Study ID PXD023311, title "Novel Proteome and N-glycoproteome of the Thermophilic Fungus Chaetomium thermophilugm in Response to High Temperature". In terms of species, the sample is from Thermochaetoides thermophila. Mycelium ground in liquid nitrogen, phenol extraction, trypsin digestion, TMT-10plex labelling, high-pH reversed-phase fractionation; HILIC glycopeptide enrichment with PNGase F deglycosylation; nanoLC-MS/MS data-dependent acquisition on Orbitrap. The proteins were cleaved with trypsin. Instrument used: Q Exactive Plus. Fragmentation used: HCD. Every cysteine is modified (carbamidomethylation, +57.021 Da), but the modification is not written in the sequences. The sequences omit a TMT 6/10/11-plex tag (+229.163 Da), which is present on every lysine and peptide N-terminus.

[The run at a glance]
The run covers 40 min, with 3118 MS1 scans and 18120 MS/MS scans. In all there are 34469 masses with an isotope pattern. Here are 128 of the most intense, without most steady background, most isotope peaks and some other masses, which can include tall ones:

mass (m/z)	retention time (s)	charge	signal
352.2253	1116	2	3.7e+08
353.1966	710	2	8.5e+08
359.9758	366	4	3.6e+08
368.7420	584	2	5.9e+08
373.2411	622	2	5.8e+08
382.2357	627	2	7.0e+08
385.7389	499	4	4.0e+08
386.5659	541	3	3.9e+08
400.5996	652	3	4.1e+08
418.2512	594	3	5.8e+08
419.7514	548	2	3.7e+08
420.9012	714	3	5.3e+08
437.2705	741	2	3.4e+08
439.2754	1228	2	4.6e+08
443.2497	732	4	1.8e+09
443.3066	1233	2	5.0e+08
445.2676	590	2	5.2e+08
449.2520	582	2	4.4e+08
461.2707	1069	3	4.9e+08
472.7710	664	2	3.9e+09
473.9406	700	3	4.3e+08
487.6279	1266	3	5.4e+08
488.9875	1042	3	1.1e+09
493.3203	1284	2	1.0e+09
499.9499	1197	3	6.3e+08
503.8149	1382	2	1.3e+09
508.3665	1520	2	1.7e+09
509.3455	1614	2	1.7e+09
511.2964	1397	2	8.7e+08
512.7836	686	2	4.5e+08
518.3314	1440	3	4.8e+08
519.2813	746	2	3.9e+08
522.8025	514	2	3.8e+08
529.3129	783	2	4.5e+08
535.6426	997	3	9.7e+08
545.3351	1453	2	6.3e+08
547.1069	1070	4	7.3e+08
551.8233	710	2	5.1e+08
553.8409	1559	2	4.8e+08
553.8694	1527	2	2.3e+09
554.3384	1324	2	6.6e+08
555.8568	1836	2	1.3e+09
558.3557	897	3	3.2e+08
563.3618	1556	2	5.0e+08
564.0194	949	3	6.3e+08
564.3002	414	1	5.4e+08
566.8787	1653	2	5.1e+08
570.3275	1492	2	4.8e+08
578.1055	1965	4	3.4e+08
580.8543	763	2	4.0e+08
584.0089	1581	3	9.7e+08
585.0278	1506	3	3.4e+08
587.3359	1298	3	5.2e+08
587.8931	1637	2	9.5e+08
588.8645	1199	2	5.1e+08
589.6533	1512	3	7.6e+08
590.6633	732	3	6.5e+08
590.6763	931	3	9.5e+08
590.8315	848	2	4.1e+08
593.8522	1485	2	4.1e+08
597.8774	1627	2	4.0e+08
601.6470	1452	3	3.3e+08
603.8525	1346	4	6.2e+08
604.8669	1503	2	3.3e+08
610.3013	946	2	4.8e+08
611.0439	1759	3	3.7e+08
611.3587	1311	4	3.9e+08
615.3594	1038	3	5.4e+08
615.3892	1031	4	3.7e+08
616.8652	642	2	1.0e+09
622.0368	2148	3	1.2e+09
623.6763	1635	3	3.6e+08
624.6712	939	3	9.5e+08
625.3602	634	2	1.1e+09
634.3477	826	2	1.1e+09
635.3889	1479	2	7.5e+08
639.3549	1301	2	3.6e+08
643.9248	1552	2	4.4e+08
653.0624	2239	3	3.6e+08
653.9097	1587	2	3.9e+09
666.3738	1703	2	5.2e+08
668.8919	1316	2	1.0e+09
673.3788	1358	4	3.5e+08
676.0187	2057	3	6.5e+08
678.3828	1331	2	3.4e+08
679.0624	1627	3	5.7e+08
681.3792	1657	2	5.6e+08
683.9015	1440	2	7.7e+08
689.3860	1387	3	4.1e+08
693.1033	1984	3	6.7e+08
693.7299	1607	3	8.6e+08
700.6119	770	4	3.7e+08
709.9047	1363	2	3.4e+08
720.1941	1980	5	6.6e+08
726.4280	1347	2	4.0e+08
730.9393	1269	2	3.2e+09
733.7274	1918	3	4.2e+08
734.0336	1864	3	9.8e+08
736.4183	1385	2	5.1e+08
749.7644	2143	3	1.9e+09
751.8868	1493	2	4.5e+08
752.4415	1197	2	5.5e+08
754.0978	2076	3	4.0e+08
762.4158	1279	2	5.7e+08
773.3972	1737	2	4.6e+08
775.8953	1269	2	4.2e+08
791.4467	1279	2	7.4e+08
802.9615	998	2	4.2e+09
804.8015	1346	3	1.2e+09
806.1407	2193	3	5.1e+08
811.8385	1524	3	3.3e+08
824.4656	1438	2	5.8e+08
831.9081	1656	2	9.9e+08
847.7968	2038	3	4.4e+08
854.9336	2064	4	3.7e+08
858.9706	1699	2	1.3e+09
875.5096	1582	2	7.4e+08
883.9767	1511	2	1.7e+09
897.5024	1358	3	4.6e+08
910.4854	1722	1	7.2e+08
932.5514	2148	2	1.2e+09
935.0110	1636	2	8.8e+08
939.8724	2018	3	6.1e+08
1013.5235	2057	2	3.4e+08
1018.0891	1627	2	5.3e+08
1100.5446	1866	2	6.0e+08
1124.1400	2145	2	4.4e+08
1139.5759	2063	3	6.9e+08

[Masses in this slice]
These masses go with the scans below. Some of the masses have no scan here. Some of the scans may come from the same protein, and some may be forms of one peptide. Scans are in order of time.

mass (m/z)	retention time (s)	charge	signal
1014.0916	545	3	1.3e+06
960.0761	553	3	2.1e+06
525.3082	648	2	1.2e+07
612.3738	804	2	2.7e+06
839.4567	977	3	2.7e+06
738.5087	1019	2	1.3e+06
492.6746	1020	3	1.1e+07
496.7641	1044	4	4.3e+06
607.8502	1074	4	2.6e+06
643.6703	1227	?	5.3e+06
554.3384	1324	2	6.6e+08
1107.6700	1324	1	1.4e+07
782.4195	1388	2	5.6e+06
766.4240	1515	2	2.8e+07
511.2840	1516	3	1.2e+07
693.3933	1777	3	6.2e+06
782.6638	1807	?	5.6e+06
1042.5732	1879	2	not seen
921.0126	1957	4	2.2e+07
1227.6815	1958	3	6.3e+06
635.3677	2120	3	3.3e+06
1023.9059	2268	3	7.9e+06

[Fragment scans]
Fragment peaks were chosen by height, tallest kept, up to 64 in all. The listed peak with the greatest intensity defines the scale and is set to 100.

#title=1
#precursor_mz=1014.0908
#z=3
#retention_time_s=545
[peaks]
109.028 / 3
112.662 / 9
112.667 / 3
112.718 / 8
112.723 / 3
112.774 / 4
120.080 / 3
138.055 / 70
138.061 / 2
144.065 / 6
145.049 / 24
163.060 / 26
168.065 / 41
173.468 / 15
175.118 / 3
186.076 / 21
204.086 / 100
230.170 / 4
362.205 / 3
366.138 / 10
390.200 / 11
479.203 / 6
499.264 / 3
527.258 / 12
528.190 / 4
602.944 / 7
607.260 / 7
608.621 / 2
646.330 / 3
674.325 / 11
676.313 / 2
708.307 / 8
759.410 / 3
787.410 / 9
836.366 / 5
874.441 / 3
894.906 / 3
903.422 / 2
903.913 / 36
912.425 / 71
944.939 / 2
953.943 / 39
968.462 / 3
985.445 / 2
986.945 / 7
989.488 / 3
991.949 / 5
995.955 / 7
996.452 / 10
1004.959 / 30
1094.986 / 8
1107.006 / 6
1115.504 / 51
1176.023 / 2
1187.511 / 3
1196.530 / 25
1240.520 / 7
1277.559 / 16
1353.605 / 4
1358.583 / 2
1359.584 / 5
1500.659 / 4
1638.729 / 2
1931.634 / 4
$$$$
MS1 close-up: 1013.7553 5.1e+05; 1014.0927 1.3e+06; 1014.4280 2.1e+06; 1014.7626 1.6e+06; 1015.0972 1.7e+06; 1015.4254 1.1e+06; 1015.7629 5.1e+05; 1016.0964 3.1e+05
Assignments:
120.080	imm F
138.055	HexNAc fragment oxonium
144.065	HexNAc fragment oxonium
168.065	HexNAc-2H2O oxonium
175.118	y1
186.076	HexNAc-H2O oxonium
204.086	HexNAc oxonium
230.170	whole tag
362.205	a1
366.138	HexHexNAc oxonium
390.200	b1
479.203	y4
499.264	a2
527.258	b2
528.190	Hex2HexNAc oxonium
607.260	y5
608.621	Y0^3
646.330	a3
674.325	b3
676.313	Y1^3
708.307	y6
759.410	a4
787.410	b4
836.366	y7
874.441	b5
912.425	Y0^2
1115.504	Y2^2
1196.530	Y3^2
1277.559	Y4^2
1358.583	Y5^2
Peptide call: CHFLSN(+1216.42)QTQGSCR
Probability correct: 90%

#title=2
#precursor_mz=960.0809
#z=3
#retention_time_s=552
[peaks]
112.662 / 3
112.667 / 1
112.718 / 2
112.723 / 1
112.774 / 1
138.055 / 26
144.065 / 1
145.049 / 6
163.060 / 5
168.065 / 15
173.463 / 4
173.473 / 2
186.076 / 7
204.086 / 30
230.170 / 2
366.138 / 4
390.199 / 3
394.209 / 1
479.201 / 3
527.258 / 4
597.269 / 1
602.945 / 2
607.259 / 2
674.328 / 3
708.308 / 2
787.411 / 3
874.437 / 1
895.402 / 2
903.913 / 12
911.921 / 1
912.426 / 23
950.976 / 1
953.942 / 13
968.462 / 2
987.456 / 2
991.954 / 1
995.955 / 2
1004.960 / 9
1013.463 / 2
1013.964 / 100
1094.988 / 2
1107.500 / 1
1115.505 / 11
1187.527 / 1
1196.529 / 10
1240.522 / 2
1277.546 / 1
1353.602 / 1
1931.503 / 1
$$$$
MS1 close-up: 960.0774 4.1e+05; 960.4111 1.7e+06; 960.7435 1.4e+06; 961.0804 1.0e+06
Assignments:
138.055	HexNAc fragment oxonium
144.065	HexNAc fragment oxonium
168.065	HexNAc-2H2O oxonium
186.076	HexNAc-H2O oxonium
204.086	HexNAc oxonium
230.170	whole tag
366.138	HexHexNAc oxonium
390.199	b1
394.209	b4^2
479.201	y4
527.258	b2
607.259	y5
674.328	b3
708.308	y6
787.411	b4
874.437	b5
912.426	Y0^2
1013.964	Y1^2
1115.505	Y2^2
1196.529	Y3^2
1277.546	Y4^2
Peptide call: CHFLSN(+1054.37)QTQGSCR
Probability correct: 90%

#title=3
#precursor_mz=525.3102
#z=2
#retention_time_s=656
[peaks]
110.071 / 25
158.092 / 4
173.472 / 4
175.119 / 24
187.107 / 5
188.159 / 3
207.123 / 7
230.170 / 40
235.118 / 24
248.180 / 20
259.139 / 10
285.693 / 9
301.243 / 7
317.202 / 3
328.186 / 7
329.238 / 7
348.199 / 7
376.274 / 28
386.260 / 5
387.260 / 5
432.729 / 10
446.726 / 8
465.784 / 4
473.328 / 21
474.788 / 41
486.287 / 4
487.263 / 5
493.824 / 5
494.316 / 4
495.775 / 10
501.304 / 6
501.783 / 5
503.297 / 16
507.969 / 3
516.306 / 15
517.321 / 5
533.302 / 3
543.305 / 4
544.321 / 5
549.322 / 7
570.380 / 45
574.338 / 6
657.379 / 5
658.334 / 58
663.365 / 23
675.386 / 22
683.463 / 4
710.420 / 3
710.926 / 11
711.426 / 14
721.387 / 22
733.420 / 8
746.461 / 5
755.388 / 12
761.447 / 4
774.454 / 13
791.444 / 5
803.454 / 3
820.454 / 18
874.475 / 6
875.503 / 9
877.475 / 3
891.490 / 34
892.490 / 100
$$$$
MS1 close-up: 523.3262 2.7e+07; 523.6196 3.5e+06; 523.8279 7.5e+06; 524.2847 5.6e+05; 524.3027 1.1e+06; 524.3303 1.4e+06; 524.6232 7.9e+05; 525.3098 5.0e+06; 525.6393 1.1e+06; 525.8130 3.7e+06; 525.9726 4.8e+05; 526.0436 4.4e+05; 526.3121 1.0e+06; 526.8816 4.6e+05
Assignments:
158.092	y1-NH3
175.119	y1
230.170	whole tag
259.139	y2-NH3
317.202	b1
516.306	parent-H2O^2
517.321	b3
533.302	y5
574.338	b4
657.379	b5-H2O
675.386	b5
733.420	y7
746.461	a6
774.454	b6
875.503	b7
Peptide call: SSLGTVTR
Probability correct: 98%

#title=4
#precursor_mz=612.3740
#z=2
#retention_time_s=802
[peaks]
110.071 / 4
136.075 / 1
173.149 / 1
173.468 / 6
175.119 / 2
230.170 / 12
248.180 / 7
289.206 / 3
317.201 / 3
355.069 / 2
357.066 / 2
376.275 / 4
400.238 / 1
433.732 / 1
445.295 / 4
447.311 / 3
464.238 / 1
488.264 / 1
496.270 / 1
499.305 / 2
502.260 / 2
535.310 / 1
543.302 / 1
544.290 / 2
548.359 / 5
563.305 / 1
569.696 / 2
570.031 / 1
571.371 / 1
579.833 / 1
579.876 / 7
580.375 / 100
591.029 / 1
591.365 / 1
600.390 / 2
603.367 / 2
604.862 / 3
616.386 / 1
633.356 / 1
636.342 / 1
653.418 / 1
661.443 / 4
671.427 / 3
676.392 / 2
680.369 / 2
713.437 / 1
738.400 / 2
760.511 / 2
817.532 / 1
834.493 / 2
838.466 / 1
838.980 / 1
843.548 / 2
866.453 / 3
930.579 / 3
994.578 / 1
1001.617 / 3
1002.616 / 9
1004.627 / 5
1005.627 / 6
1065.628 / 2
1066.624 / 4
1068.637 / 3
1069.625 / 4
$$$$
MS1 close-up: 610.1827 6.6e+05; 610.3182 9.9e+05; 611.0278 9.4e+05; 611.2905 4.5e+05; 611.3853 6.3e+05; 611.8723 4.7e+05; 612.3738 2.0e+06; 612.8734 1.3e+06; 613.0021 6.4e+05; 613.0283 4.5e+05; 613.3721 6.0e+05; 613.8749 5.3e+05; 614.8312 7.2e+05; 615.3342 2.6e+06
Assignments:
230.170	whole tag
289.206	a1
317.201	b1
376.275	y1
400.238	b2-CH4SO
447.311	y2
464.238	b2
499.305	b3-CH4SO
535.310	a3
548.359	y3
563.305	b3
580.375	parent-CH4SO^2
603.367	parent-H2O^2
661.443	y4
676.392	b4
713.437	b5-CH4SO
760.511	y5
843.548	y6-CH4SO
Peptide call: SM(+15.99)VITAK
Probability correct: 90%

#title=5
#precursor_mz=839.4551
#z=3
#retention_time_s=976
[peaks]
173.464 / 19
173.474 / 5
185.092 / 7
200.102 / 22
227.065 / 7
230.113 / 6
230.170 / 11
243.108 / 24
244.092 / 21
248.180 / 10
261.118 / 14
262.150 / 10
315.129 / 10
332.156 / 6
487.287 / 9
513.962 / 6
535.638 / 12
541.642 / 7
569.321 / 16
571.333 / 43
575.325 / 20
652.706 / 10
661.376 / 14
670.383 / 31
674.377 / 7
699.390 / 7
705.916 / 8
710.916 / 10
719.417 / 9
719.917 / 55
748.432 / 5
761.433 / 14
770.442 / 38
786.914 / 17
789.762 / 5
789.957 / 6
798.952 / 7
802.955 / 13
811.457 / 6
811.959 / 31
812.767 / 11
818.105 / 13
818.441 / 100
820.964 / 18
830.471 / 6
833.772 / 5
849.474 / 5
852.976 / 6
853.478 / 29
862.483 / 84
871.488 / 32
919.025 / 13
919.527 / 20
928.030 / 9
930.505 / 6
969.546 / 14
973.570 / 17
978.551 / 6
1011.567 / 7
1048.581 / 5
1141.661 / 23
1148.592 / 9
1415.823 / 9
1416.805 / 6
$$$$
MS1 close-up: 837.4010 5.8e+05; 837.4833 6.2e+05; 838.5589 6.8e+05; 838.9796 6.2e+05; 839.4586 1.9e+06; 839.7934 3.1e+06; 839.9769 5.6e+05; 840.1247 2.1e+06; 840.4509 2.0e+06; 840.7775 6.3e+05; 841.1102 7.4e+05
Assignments:
200.102	internal-AQ
230.113	internal-TGA
230.170	whole tag
243.108	y2-H2O
244.092	y2-NH3
261.118	y2
315.129	y3-NH3
332.156	y3
487.287	b4^2
571.333	b6^2
661.376	b8-H2O^2
670.383	b8^2
710.916	b9-H2O^2
719.917	b9^2
761.433	b10-H2O^2
770.442	b10^2
811.959	b11-H2O^2
820.964	b11^2
862.483	b12-H2O^2
871.488	b12^2
919.025	b13-H2O^2
919.527	b13-H2O^2 isotope
928.030	b13^2
969.546	b14-H2O^2
973.570	b4
978.551	b14^2
1048.581	b16-H2O^2
1141.661	b6
Peptide call: KEEQPAPTVTTTITTGAAQN
Probability correct: 99%

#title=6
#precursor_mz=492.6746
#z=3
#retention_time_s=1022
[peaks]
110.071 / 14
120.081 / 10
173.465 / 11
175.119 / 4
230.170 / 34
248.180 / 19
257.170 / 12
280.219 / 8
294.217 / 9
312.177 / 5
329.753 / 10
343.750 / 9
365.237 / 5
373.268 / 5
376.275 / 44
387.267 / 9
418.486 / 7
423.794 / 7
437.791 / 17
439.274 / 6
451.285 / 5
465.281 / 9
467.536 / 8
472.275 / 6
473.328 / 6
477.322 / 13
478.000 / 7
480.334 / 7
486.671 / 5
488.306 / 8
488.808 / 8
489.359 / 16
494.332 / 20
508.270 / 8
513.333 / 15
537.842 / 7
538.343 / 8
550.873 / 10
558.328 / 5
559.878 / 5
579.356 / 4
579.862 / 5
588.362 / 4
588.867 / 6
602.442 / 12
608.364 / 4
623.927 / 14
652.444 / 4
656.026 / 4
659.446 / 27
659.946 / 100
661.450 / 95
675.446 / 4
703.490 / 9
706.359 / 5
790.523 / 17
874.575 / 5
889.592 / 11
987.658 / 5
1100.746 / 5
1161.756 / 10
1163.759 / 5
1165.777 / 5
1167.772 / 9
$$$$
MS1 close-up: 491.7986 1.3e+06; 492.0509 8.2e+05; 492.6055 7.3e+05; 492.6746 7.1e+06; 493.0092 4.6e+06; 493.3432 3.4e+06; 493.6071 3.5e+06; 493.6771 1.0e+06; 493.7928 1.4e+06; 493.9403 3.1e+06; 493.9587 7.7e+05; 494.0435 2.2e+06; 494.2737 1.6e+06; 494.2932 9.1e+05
Assignments:
230.170	whole tag
294.217	b1^2
343.750	b2^2
376.275	y1
387.267	b3^2
437.791	b4^2
486.671	parent-H2O^3
489.359	y2
494.332	b5^2
550.873	b6^2
602.442	y3
703.490	y4
790.523	y5
874.575	b4
889.592	y6
987.658	b5
1100.746	b6
Peptide call: KVSTLIK
Probability correct: 99%

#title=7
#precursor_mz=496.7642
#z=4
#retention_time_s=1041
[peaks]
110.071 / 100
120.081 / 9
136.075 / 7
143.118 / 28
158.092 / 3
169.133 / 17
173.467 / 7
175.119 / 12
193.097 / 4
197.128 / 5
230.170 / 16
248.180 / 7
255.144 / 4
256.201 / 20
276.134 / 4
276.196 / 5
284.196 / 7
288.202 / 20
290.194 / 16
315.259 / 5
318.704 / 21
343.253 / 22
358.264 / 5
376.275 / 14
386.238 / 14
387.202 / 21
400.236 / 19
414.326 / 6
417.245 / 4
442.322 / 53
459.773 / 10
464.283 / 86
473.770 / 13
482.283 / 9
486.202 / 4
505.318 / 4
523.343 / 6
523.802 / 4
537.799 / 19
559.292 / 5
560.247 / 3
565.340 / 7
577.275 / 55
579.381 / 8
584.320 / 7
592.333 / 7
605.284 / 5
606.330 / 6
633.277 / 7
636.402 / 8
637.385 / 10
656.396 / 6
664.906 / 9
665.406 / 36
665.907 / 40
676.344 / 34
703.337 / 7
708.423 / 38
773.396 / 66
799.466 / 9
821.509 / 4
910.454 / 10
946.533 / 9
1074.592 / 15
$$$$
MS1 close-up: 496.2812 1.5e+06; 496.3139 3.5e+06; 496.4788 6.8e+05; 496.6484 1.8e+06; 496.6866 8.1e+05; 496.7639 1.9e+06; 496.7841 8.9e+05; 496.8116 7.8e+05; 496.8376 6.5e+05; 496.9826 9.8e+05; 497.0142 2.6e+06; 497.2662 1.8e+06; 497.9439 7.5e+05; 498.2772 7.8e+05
Assignments:
110.071	imm H
120.081	imm F
136.075	imm Y
158.092	y1-NH3
169.133	internal-PV-CO
175.119	y1
197.128	internal-PV
230.170	whole tag
276.134	internal-FQ
288.202	y2
290.194	b3^2
315.259	a1
318.704	b4^2
343.253	b1
387.202	y6^2
400.236	b5^2
414.326	a2
417.245	y3
442.322	b2
473.770	b6^2
486.202	internal-PVCE
537.799	b7^2
560.247	y4-NH3
577.275	y4
579.381	b3
606.330	b8^2
636.402	b4
676.344	y5
703.337	y11^2
773.396	y6
799.466	b5
910.454	y7
946.533	b6
1074.592	b7
Peptide call: LVHGYFQHPVCEIR
Probability correct: 99%

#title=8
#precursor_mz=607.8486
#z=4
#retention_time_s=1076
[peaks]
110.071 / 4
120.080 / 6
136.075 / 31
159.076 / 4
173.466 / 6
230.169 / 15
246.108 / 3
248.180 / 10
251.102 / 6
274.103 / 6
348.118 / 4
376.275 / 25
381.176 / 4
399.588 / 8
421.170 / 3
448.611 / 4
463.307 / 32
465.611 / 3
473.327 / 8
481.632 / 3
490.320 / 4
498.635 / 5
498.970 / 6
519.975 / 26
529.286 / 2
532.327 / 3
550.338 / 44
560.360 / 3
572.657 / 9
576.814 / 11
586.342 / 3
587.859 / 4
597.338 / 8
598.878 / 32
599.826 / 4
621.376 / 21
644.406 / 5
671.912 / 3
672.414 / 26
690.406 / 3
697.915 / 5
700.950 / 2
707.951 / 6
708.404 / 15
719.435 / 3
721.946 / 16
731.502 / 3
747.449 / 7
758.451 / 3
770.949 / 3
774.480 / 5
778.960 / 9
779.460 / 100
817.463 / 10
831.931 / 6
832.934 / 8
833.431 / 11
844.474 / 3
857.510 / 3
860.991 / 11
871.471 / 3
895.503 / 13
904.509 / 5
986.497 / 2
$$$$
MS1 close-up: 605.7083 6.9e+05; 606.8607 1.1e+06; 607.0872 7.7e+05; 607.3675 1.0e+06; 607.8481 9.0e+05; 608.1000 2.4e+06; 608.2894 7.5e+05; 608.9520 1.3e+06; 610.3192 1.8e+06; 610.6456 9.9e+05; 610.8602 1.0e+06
Assignments:
120.080	imm F
136.075	imm Y
159.076	internal-SA
230.169	whole tag
246.108	internal-SAS
251.102	internal-YS
376.275	y1
399.588	b7^3
448.611	b8^3
463.307	y2
481.632	b9^3
519.975	b10^3
532.327	y3-H2O
550.338	y3
598.878	b7^2
621.376	y4
672.414	b8^2
708.404	y5
721.946	b9^2
770.949	b10-NH3^2
779.460	b10^2
860.991	b11^2
871.471	y6
895.503	b12-H2O^2
904.509	b12^2
986.497	y7
Peptide call: KRPVAADFVDYSASSK
Probability correct: 99%

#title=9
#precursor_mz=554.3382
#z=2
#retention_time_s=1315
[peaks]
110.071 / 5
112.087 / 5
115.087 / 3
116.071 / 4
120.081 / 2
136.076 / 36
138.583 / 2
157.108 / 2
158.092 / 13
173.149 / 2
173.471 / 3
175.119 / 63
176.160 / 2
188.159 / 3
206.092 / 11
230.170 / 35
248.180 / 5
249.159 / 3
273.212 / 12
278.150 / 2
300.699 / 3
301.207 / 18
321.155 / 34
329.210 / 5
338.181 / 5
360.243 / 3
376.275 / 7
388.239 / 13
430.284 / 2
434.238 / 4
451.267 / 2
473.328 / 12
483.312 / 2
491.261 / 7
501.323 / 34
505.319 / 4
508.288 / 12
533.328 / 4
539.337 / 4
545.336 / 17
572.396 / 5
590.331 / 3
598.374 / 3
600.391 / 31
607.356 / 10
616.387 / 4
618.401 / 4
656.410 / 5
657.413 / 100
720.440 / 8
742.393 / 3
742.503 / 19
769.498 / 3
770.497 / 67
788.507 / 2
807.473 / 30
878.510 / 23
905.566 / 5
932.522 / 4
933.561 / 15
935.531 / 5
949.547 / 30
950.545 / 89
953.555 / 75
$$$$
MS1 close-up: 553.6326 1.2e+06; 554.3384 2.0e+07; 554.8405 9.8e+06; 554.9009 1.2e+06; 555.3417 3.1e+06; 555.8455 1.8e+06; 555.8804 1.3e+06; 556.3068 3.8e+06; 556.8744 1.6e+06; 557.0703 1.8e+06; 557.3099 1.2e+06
Assignments:
112.087	imm R-NH3
136.076	imm Y
157.108	y1-H2O
158.092	y1-NH3
175.119	y1
230.170	whole tag
273.212	a1
301.207	b1
321.155	y2-NH3
338.181	y2
360.243	a2
388.239	b2
434.238	y3-NH3
451.267	y3
473.328	a3
483.312	b3-H2O
491.261	y4-NH3
501.323	b3
508.288	y4
545.336	parent-H2O^2
572.396	a4
590.331	y5-NH3
600.391	b4
607.356	y5
657.413	b5
720.440	y6
742.503	a6
770.497	b6
807.473	y7
905.566	a7
933.561	b7
Peptide call: ASLVGLYR
Probability correct: 99%

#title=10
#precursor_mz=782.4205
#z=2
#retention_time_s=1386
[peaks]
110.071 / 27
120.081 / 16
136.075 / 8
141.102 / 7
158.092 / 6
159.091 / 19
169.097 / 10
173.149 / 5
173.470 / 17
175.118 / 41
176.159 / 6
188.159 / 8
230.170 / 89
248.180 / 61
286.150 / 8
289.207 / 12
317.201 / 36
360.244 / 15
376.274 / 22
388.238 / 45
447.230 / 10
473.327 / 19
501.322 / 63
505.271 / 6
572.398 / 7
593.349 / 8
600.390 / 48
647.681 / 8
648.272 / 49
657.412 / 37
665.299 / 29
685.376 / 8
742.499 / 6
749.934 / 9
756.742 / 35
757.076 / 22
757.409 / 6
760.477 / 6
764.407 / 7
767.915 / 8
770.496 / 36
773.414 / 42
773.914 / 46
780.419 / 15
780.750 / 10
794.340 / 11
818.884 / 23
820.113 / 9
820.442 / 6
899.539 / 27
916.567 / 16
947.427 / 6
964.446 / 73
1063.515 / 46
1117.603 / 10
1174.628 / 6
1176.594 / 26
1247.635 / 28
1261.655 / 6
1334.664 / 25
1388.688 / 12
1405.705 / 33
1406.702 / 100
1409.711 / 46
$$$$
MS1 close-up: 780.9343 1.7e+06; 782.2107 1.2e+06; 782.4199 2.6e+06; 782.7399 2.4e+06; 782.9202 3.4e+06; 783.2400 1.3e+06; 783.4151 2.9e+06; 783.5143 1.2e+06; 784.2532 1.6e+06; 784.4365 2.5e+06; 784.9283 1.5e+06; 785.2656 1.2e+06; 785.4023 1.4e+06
Assignments:
158.092	y1-NH3
159.091	imm W
175.118	y1
230.170	whole tag
286.150	y2-NH3
289.207	a1
317.201	b1
360.244	a2
388.238	b2
447.230	y4
473.327	a3
501.322	b3
572.398	a4
600.390	b4
648.272	y5-NH3
657.412	b5
665.299	y5
742.499	a6
770.496	b6
773.414	parent-H2O^2
773.914	parent-H2O^2 isotope
794.340	y6
899.539	b7
947.427	y8-NH3
964.446	y8
1063.515	y9
1117.603	b8
1174.628	b9
1176.594	y10
1247.635	y11
1261.655	b10
Peptide call: SALVGIEW(+31.99)GSQR
Probability correct: 90%

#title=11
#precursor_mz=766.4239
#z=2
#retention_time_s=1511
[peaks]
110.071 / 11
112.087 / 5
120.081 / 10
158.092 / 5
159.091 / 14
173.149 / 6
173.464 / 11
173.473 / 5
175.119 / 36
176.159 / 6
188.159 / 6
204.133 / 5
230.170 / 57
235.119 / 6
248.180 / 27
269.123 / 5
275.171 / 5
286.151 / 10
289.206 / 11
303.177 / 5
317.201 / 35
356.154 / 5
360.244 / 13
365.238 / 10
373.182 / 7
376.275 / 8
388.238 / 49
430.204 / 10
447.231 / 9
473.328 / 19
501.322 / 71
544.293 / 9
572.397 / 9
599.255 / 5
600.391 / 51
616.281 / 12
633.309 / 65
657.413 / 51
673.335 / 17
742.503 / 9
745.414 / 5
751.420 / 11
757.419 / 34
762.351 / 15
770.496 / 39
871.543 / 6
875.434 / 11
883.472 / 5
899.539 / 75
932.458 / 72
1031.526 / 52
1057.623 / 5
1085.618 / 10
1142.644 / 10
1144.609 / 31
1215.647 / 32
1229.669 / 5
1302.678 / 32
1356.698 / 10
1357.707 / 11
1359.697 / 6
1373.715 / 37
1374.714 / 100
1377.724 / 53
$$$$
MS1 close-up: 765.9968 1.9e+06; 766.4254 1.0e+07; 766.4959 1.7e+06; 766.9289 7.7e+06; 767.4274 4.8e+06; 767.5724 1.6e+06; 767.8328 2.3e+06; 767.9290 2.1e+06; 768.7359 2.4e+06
Against scan 10, the neutral mass is about 31.99 Da lighter. Shared peaks include scan 10's b2, b3, b4, b5, b6, b7, y1 and y4. Moved by the same mass: that scan's b8 to 1085.618, b9 to 1142.644, b10 to 1229.669, y5 to 633.309, y6 to 762.351.
Assignments:
112.087	imm R-NH3
158.092	y1-NH3
159.091	imm W
175.119	y1
230.170	whole tag
286.151	y2-NH3
289.206	a1
303.177	y2
317.201	b1
360.244	a2
373.182	y3-NH3
388.238	b2
430.204	y4-NH3
447.231	y4
473.328	a3
501.322	b3
572.397	a4
600.391	b4
616.281	y5-NH3
633.309	y5
657.413	b5
742.503	a6
757.419	parent-H2O^2
762.351	y6
770.496	b6
871.543	a7
875.434	y7
899.539	b7
932.458	y8
1031.526	y9
1057.623	a8
1085.618	b8
1142.644	b9
1144.609	y10
1215.647	y11
1229.669	b10
Peptide call: SALVGIEWGSQR
Probability correct: 99%

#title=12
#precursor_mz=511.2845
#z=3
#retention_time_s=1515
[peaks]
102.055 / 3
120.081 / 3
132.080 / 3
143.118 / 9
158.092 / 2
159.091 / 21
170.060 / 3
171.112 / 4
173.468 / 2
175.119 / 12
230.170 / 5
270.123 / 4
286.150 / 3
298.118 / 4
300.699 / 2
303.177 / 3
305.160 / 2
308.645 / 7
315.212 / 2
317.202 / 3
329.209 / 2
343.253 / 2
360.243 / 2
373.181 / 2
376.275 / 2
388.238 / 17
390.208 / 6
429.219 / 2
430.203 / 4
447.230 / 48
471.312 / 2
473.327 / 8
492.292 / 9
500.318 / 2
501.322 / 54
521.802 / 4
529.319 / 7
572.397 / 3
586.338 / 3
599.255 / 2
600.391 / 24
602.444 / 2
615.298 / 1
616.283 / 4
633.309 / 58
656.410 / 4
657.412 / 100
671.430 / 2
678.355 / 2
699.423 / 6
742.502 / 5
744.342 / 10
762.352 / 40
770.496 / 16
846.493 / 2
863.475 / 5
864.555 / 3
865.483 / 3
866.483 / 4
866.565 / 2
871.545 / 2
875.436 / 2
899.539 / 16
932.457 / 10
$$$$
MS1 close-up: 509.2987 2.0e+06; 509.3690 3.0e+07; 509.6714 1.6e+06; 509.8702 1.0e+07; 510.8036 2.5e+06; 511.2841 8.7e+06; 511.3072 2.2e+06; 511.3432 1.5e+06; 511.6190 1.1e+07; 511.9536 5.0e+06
Same neutral mass as scan 11, at another charge and at about the same time. Shared peaks include that scan's b7, y1, y2, y4, y5, y6, y7 and y8.
Assignments:
102.055	imm E
143.118	internal-GI-CO
158.092	y1-NH3
159.091	imm W
171.112	internal-GI
175.119	y1
230.170	whole tag
286.150	y2-NH3
303.177	y2
308.645	y5-NH3^2
317.202	b1
360.243	a2
373.181	y3-NH3
388.238	b2
390.208	y3
429.219	y4-H2O
430.203	y4-NH3
447.230	y4
473.327	a3
501.322	b3
572.397	a4
600.391	b4
615.298	y5-H2O
616.283	y5-NH3
633.309	y5
657.412	b5
742.502	a6
744.342	y6-H2O
762.352	y6
770.496	b6
871.545	a7
875.436	y7
899.539	b7
932.457	y8
Peptide call: SALVGIEWGSQR
Probability correct: 99%
Another precursor seems to contribute: LADGLFR, charge 2, m/z 510.80; its peaks: y4 492.292, b3 529.319, b4 586.338, y6 678.355, b5 699.423, b6 846.493

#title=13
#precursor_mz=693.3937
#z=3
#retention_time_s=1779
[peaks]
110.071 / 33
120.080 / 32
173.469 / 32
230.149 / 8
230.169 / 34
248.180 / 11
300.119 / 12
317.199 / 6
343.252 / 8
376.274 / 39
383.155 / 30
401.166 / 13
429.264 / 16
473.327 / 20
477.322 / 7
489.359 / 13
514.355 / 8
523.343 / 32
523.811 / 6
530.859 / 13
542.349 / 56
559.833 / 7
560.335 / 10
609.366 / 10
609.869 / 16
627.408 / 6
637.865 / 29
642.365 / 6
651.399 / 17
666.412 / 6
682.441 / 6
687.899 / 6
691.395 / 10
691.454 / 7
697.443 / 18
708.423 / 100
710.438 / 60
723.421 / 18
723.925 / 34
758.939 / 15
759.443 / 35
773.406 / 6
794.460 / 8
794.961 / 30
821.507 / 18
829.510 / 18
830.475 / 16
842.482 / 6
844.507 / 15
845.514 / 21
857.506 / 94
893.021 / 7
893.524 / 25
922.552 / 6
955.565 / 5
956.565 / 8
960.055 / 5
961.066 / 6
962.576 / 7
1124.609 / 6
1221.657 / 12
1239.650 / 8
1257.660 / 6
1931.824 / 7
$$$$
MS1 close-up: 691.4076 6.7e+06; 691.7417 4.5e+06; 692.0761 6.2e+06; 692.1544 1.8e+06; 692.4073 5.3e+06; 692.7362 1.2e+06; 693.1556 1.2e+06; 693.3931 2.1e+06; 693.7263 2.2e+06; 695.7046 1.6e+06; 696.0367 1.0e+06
Assignments:
120.080	imm F
230.169	whole tag
300.119	internal-PSD
376.274	y1
401.166	internal-PSDT
429.264	b2
514.355	a3
523.343	y2
542.349	b3
651.399	y3
682.441	a5
691.395	y4-NH3
708.423	y4
710.438	b5
821.507	y5
829.510	a6
857.506	b6
922.552	y6
1124.609	y8
1221.657	y9
1239.650	b10-H2O
1257.660	b10
Peptide call: AQIPAFPSDTIGQFK
Probability correct: 99%

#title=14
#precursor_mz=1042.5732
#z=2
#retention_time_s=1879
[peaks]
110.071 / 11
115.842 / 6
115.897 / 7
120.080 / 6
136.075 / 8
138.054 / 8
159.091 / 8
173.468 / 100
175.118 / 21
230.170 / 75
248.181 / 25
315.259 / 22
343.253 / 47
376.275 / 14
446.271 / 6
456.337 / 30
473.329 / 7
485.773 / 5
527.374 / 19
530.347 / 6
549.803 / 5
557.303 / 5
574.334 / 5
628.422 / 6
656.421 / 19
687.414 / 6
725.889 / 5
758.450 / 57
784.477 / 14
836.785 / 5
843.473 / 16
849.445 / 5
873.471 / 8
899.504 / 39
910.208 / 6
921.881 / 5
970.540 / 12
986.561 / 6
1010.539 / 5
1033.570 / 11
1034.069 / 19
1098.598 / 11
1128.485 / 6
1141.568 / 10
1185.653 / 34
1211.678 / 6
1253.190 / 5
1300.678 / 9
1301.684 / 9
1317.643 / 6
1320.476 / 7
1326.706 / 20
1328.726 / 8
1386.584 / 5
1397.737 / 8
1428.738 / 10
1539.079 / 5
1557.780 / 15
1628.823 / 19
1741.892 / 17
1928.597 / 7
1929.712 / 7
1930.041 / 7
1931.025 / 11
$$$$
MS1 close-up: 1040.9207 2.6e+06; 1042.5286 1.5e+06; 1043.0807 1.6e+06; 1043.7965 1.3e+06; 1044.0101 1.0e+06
Assignments:
175.118	y1
230.170	whole tag
315.259	a1
343.253	b1
446.271	y4
456.337	b2
527.374	b3
557.303	y6-NH3
574.334	y6
628.422	a4
656.421	b4
687.414	y7
758.450	y8
784.477	b5
873.471	y9
899.504	b6
970.540	b7
986.561	y10
1033.570	parent-H2O^2
1034.069	parent-NH3^2
1098.598	b8
1185.653	y12
1211.678	b9
1300.678	y13
1301.684	y13 isotope
1326.706	b10
1397.737	b11
1428.738	y14
1557.780	y15
1628.823	y16
1741.892	y17
Peptide call: ILAEQDAQLDALGASIAR
Probability correct: 90%

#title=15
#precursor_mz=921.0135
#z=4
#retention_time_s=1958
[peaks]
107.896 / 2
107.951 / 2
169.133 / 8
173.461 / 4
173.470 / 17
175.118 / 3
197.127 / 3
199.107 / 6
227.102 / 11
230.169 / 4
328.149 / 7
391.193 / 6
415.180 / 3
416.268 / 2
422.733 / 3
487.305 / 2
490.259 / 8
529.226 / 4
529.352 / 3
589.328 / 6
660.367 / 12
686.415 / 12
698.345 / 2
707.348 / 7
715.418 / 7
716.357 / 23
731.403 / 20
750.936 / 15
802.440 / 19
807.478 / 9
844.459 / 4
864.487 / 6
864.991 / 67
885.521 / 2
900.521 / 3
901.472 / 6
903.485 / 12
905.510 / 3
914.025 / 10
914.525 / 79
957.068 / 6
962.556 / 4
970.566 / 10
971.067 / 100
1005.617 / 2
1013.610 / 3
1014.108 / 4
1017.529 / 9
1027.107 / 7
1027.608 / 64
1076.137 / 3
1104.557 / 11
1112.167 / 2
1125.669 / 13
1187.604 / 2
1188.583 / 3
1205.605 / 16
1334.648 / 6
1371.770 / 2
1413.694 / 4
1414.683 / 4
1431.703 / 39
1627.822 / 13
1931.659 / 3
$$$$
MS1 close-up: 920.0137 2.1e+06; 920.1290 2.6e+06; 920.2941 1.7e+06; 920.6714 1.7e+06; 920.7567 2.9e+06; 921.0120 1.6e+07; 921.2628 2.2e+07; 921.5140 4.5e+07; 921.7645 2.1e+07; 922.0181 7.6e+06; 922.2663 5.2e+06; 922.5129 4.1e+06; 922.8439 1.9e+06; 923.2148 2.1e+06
Assignments:
169.133	internal-PV-CO
175.118	y1
197.127	internal-PV
199.107	internal-PE-CO
227.102	internal-PE
230.169	whole tag
328.149	internal-PET
391.193	y3
415.180	internal-PETS
416.268	b2
487.305	internal-KE
490.259	y4
529.226	internal-PETSN
529.352	b3
589.328	y5
660.367	y6
686.415	b9^2
707.348	y14-H2O^2
715.418	b5
716.357	y14^2
731.403	y7
750.936	b10^2
802.440	y8
807.478	b11^2
844.459	b6
864.991	b12^2
901.472	b7
903.485	y9
905.510	b13-H2O^2
914.525	b13^2
962.556	b14-NH3^2
971.067	b14^2
1017.529	y10
1027.608	b15^2
1076.137	b16^2
1104.557	y11
1125.669	b17^2
1187.604	y12-H2O
1188.583	y12-NH3
1205.605	y12
1334.648	y13
1413.694	y14-H2O
1414.683	y14-NH3
1431.703	y14
1627.822	y16
Peptide call: SVLGEEGLKEIDVIIPVPETSNTAAAVVSER
Probability correct: 99%

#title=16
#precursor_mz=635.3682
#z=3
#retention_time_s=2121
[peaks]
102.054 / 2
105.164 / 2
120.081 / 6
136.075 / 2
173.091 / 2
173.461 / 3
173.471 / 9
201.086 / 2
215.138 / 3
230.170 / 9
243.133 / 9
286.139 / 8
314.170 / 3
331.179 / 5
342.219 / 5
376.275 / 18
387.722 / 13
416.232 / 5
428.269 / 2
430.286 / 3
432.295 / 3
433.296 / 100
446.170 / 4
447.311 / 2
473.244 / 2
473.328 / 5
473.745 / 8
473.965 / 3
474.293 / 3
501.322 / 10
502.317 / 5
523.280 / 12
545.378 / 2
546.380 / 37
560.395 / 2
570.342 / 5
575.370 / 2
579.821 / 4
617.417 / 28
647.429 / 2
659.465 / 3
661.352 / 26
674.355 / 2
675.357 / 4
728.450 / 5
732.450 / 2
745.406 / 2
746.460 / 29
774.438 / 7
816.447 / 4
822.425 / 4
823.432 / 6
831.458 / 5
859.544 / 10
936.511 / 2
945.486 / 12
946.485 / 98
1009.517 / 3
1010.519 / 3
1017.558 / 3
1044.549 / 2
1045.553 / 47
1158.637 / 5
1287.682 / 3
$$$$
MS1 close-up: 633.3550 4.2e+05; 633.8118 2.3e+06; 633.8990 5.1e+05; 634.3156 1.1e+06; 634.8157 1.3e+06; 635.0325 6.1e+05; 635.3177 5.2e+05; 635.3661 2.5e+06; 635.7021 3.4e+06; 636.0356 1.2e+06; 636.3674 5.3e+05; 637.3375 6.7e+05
Assignments:
102.054	imm E
173.091	internal-EA-CO
201.086	internal-EA
215.138	internal-IE-CO
230.170	whole tag
243.133	internal-IE
286.139	internal-LGD
314.170	internal-IEA
376.275	y1
430.286	b2
433.296	y2
446.170	internal-CLGD
473.328	a3
501.322	b3
546.380	y3
617.417	y4
661.352	b4
728.450	y5-H2O
746.460	y5
774.438	b5
831.458	b6
859.544	y6
946.485	b7
1017.558	a8
1045.553	b8
1158.637	b9
1287.682	b10
Peptide call: SLACLGDVIEALGK
Probability correct: 99%

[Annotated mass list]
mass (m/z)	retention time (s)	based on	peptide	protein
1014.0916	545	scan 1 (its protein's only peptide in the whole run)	CHFLSN(+1216.42)QTQGSCR	Alkaline phosphatase (G0S6W0) (rests on one peptide)
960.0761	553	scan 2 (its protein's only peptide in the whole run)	CHFLSN(+1054.37)QTQGSCR	Alkaline phosphatase (G0S6W0) (rests on one peptide)
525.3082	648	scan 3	SSLGTVTR	Kinesin-like protein (G0SH24)
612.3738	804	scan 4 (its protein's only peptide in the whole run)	SM(+15.99)VITAK	AAA+ ATPase domain-containing protein (G0RZ38) (rests on one peptide)
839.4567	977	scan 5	KEEQPAPTVTTTITTGAAQN	Uncharacterized protein (G0S3L0)
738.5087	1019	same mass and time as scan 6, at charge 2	KVSTLIK	Uncharacterized protein (G0S3L0)
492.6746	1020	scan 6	KVSTLIK	Uncharacterized protein (G0S3L0)
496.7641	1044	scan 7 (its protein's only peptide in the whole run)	LVHGYFQHPVCEIR	Uncharacterized protein (G0S9R3) (rests on one peptide)
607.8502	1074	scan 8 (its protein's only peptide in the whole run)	KRPVAADFVDYSASSK	Zinc-finger domain-containing protein (G0S1V1) (rests on one peptide)
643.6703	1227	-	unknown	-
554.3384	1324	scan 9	ASLVGLYR	Nuclear transport factor 2 (G0SAM3)
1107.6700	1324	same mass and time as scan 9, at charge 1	ASLVGLYR	Nuclear transport factor 2 (G0SAM3)
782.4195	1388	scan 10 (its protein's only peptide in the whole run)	SALVGIEW(+31.99)GSQR	Inositol-1-monophosphatase (G0S8K8) (rests on one peptide)
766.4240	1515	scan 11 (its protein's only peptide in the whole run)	SALVGIEWGSQR	Inositol-1-monophosphatase (G0S8K8) (rests on one peptide)
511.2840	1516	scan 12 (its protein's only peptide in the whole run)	SALVGIEWGSQR	Inositol-1-monophosphatase (G0S8K8) (rests on one peptide)
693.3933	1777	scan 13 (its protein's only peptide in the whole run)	AQIPAFPSDTIGQFK	Ubiquitin-like modifier HUB1 (G0RYF5) (rests on one peptide)
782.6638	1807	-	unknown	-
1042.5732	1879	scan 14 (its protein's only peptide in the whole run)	ILAEQDAQLDALGASIAR	t-SNARE coiled-coil homology domain-containing protein (G0RZV4) (rests on one peptide)
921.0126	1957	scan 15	SVLGEEGLKEIDVIIPVPETSNTAAAVVSER	Amidophosphoribosyltransferase (G0SE51)
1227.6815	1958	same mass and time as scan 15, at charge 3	SVLGEEGLKEIDVIIPVPETSNTAAAVVSER	Amidophosphoribosyltransferase (G0SE51)
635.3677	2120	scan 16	SLACLGDVIEALGK	Kinesin-like protein (G0SH24)
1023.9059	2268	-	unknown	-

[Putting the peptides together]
- Scans 3 and 16: 2 peptides of Kinesin-like protein (CTHT_0068430, G0SH24, Chaetomium thermophilum). These scans cover residues 663-670 and 887-900 of its 974 residues.
- Scans 5 and 6: 2 peptides of Uncharacterized protein (CTHT_0021640, G0S3L0, Chaetomium thermophilum). These scans cover residues 99-105 and 149-168 of its 168 residues.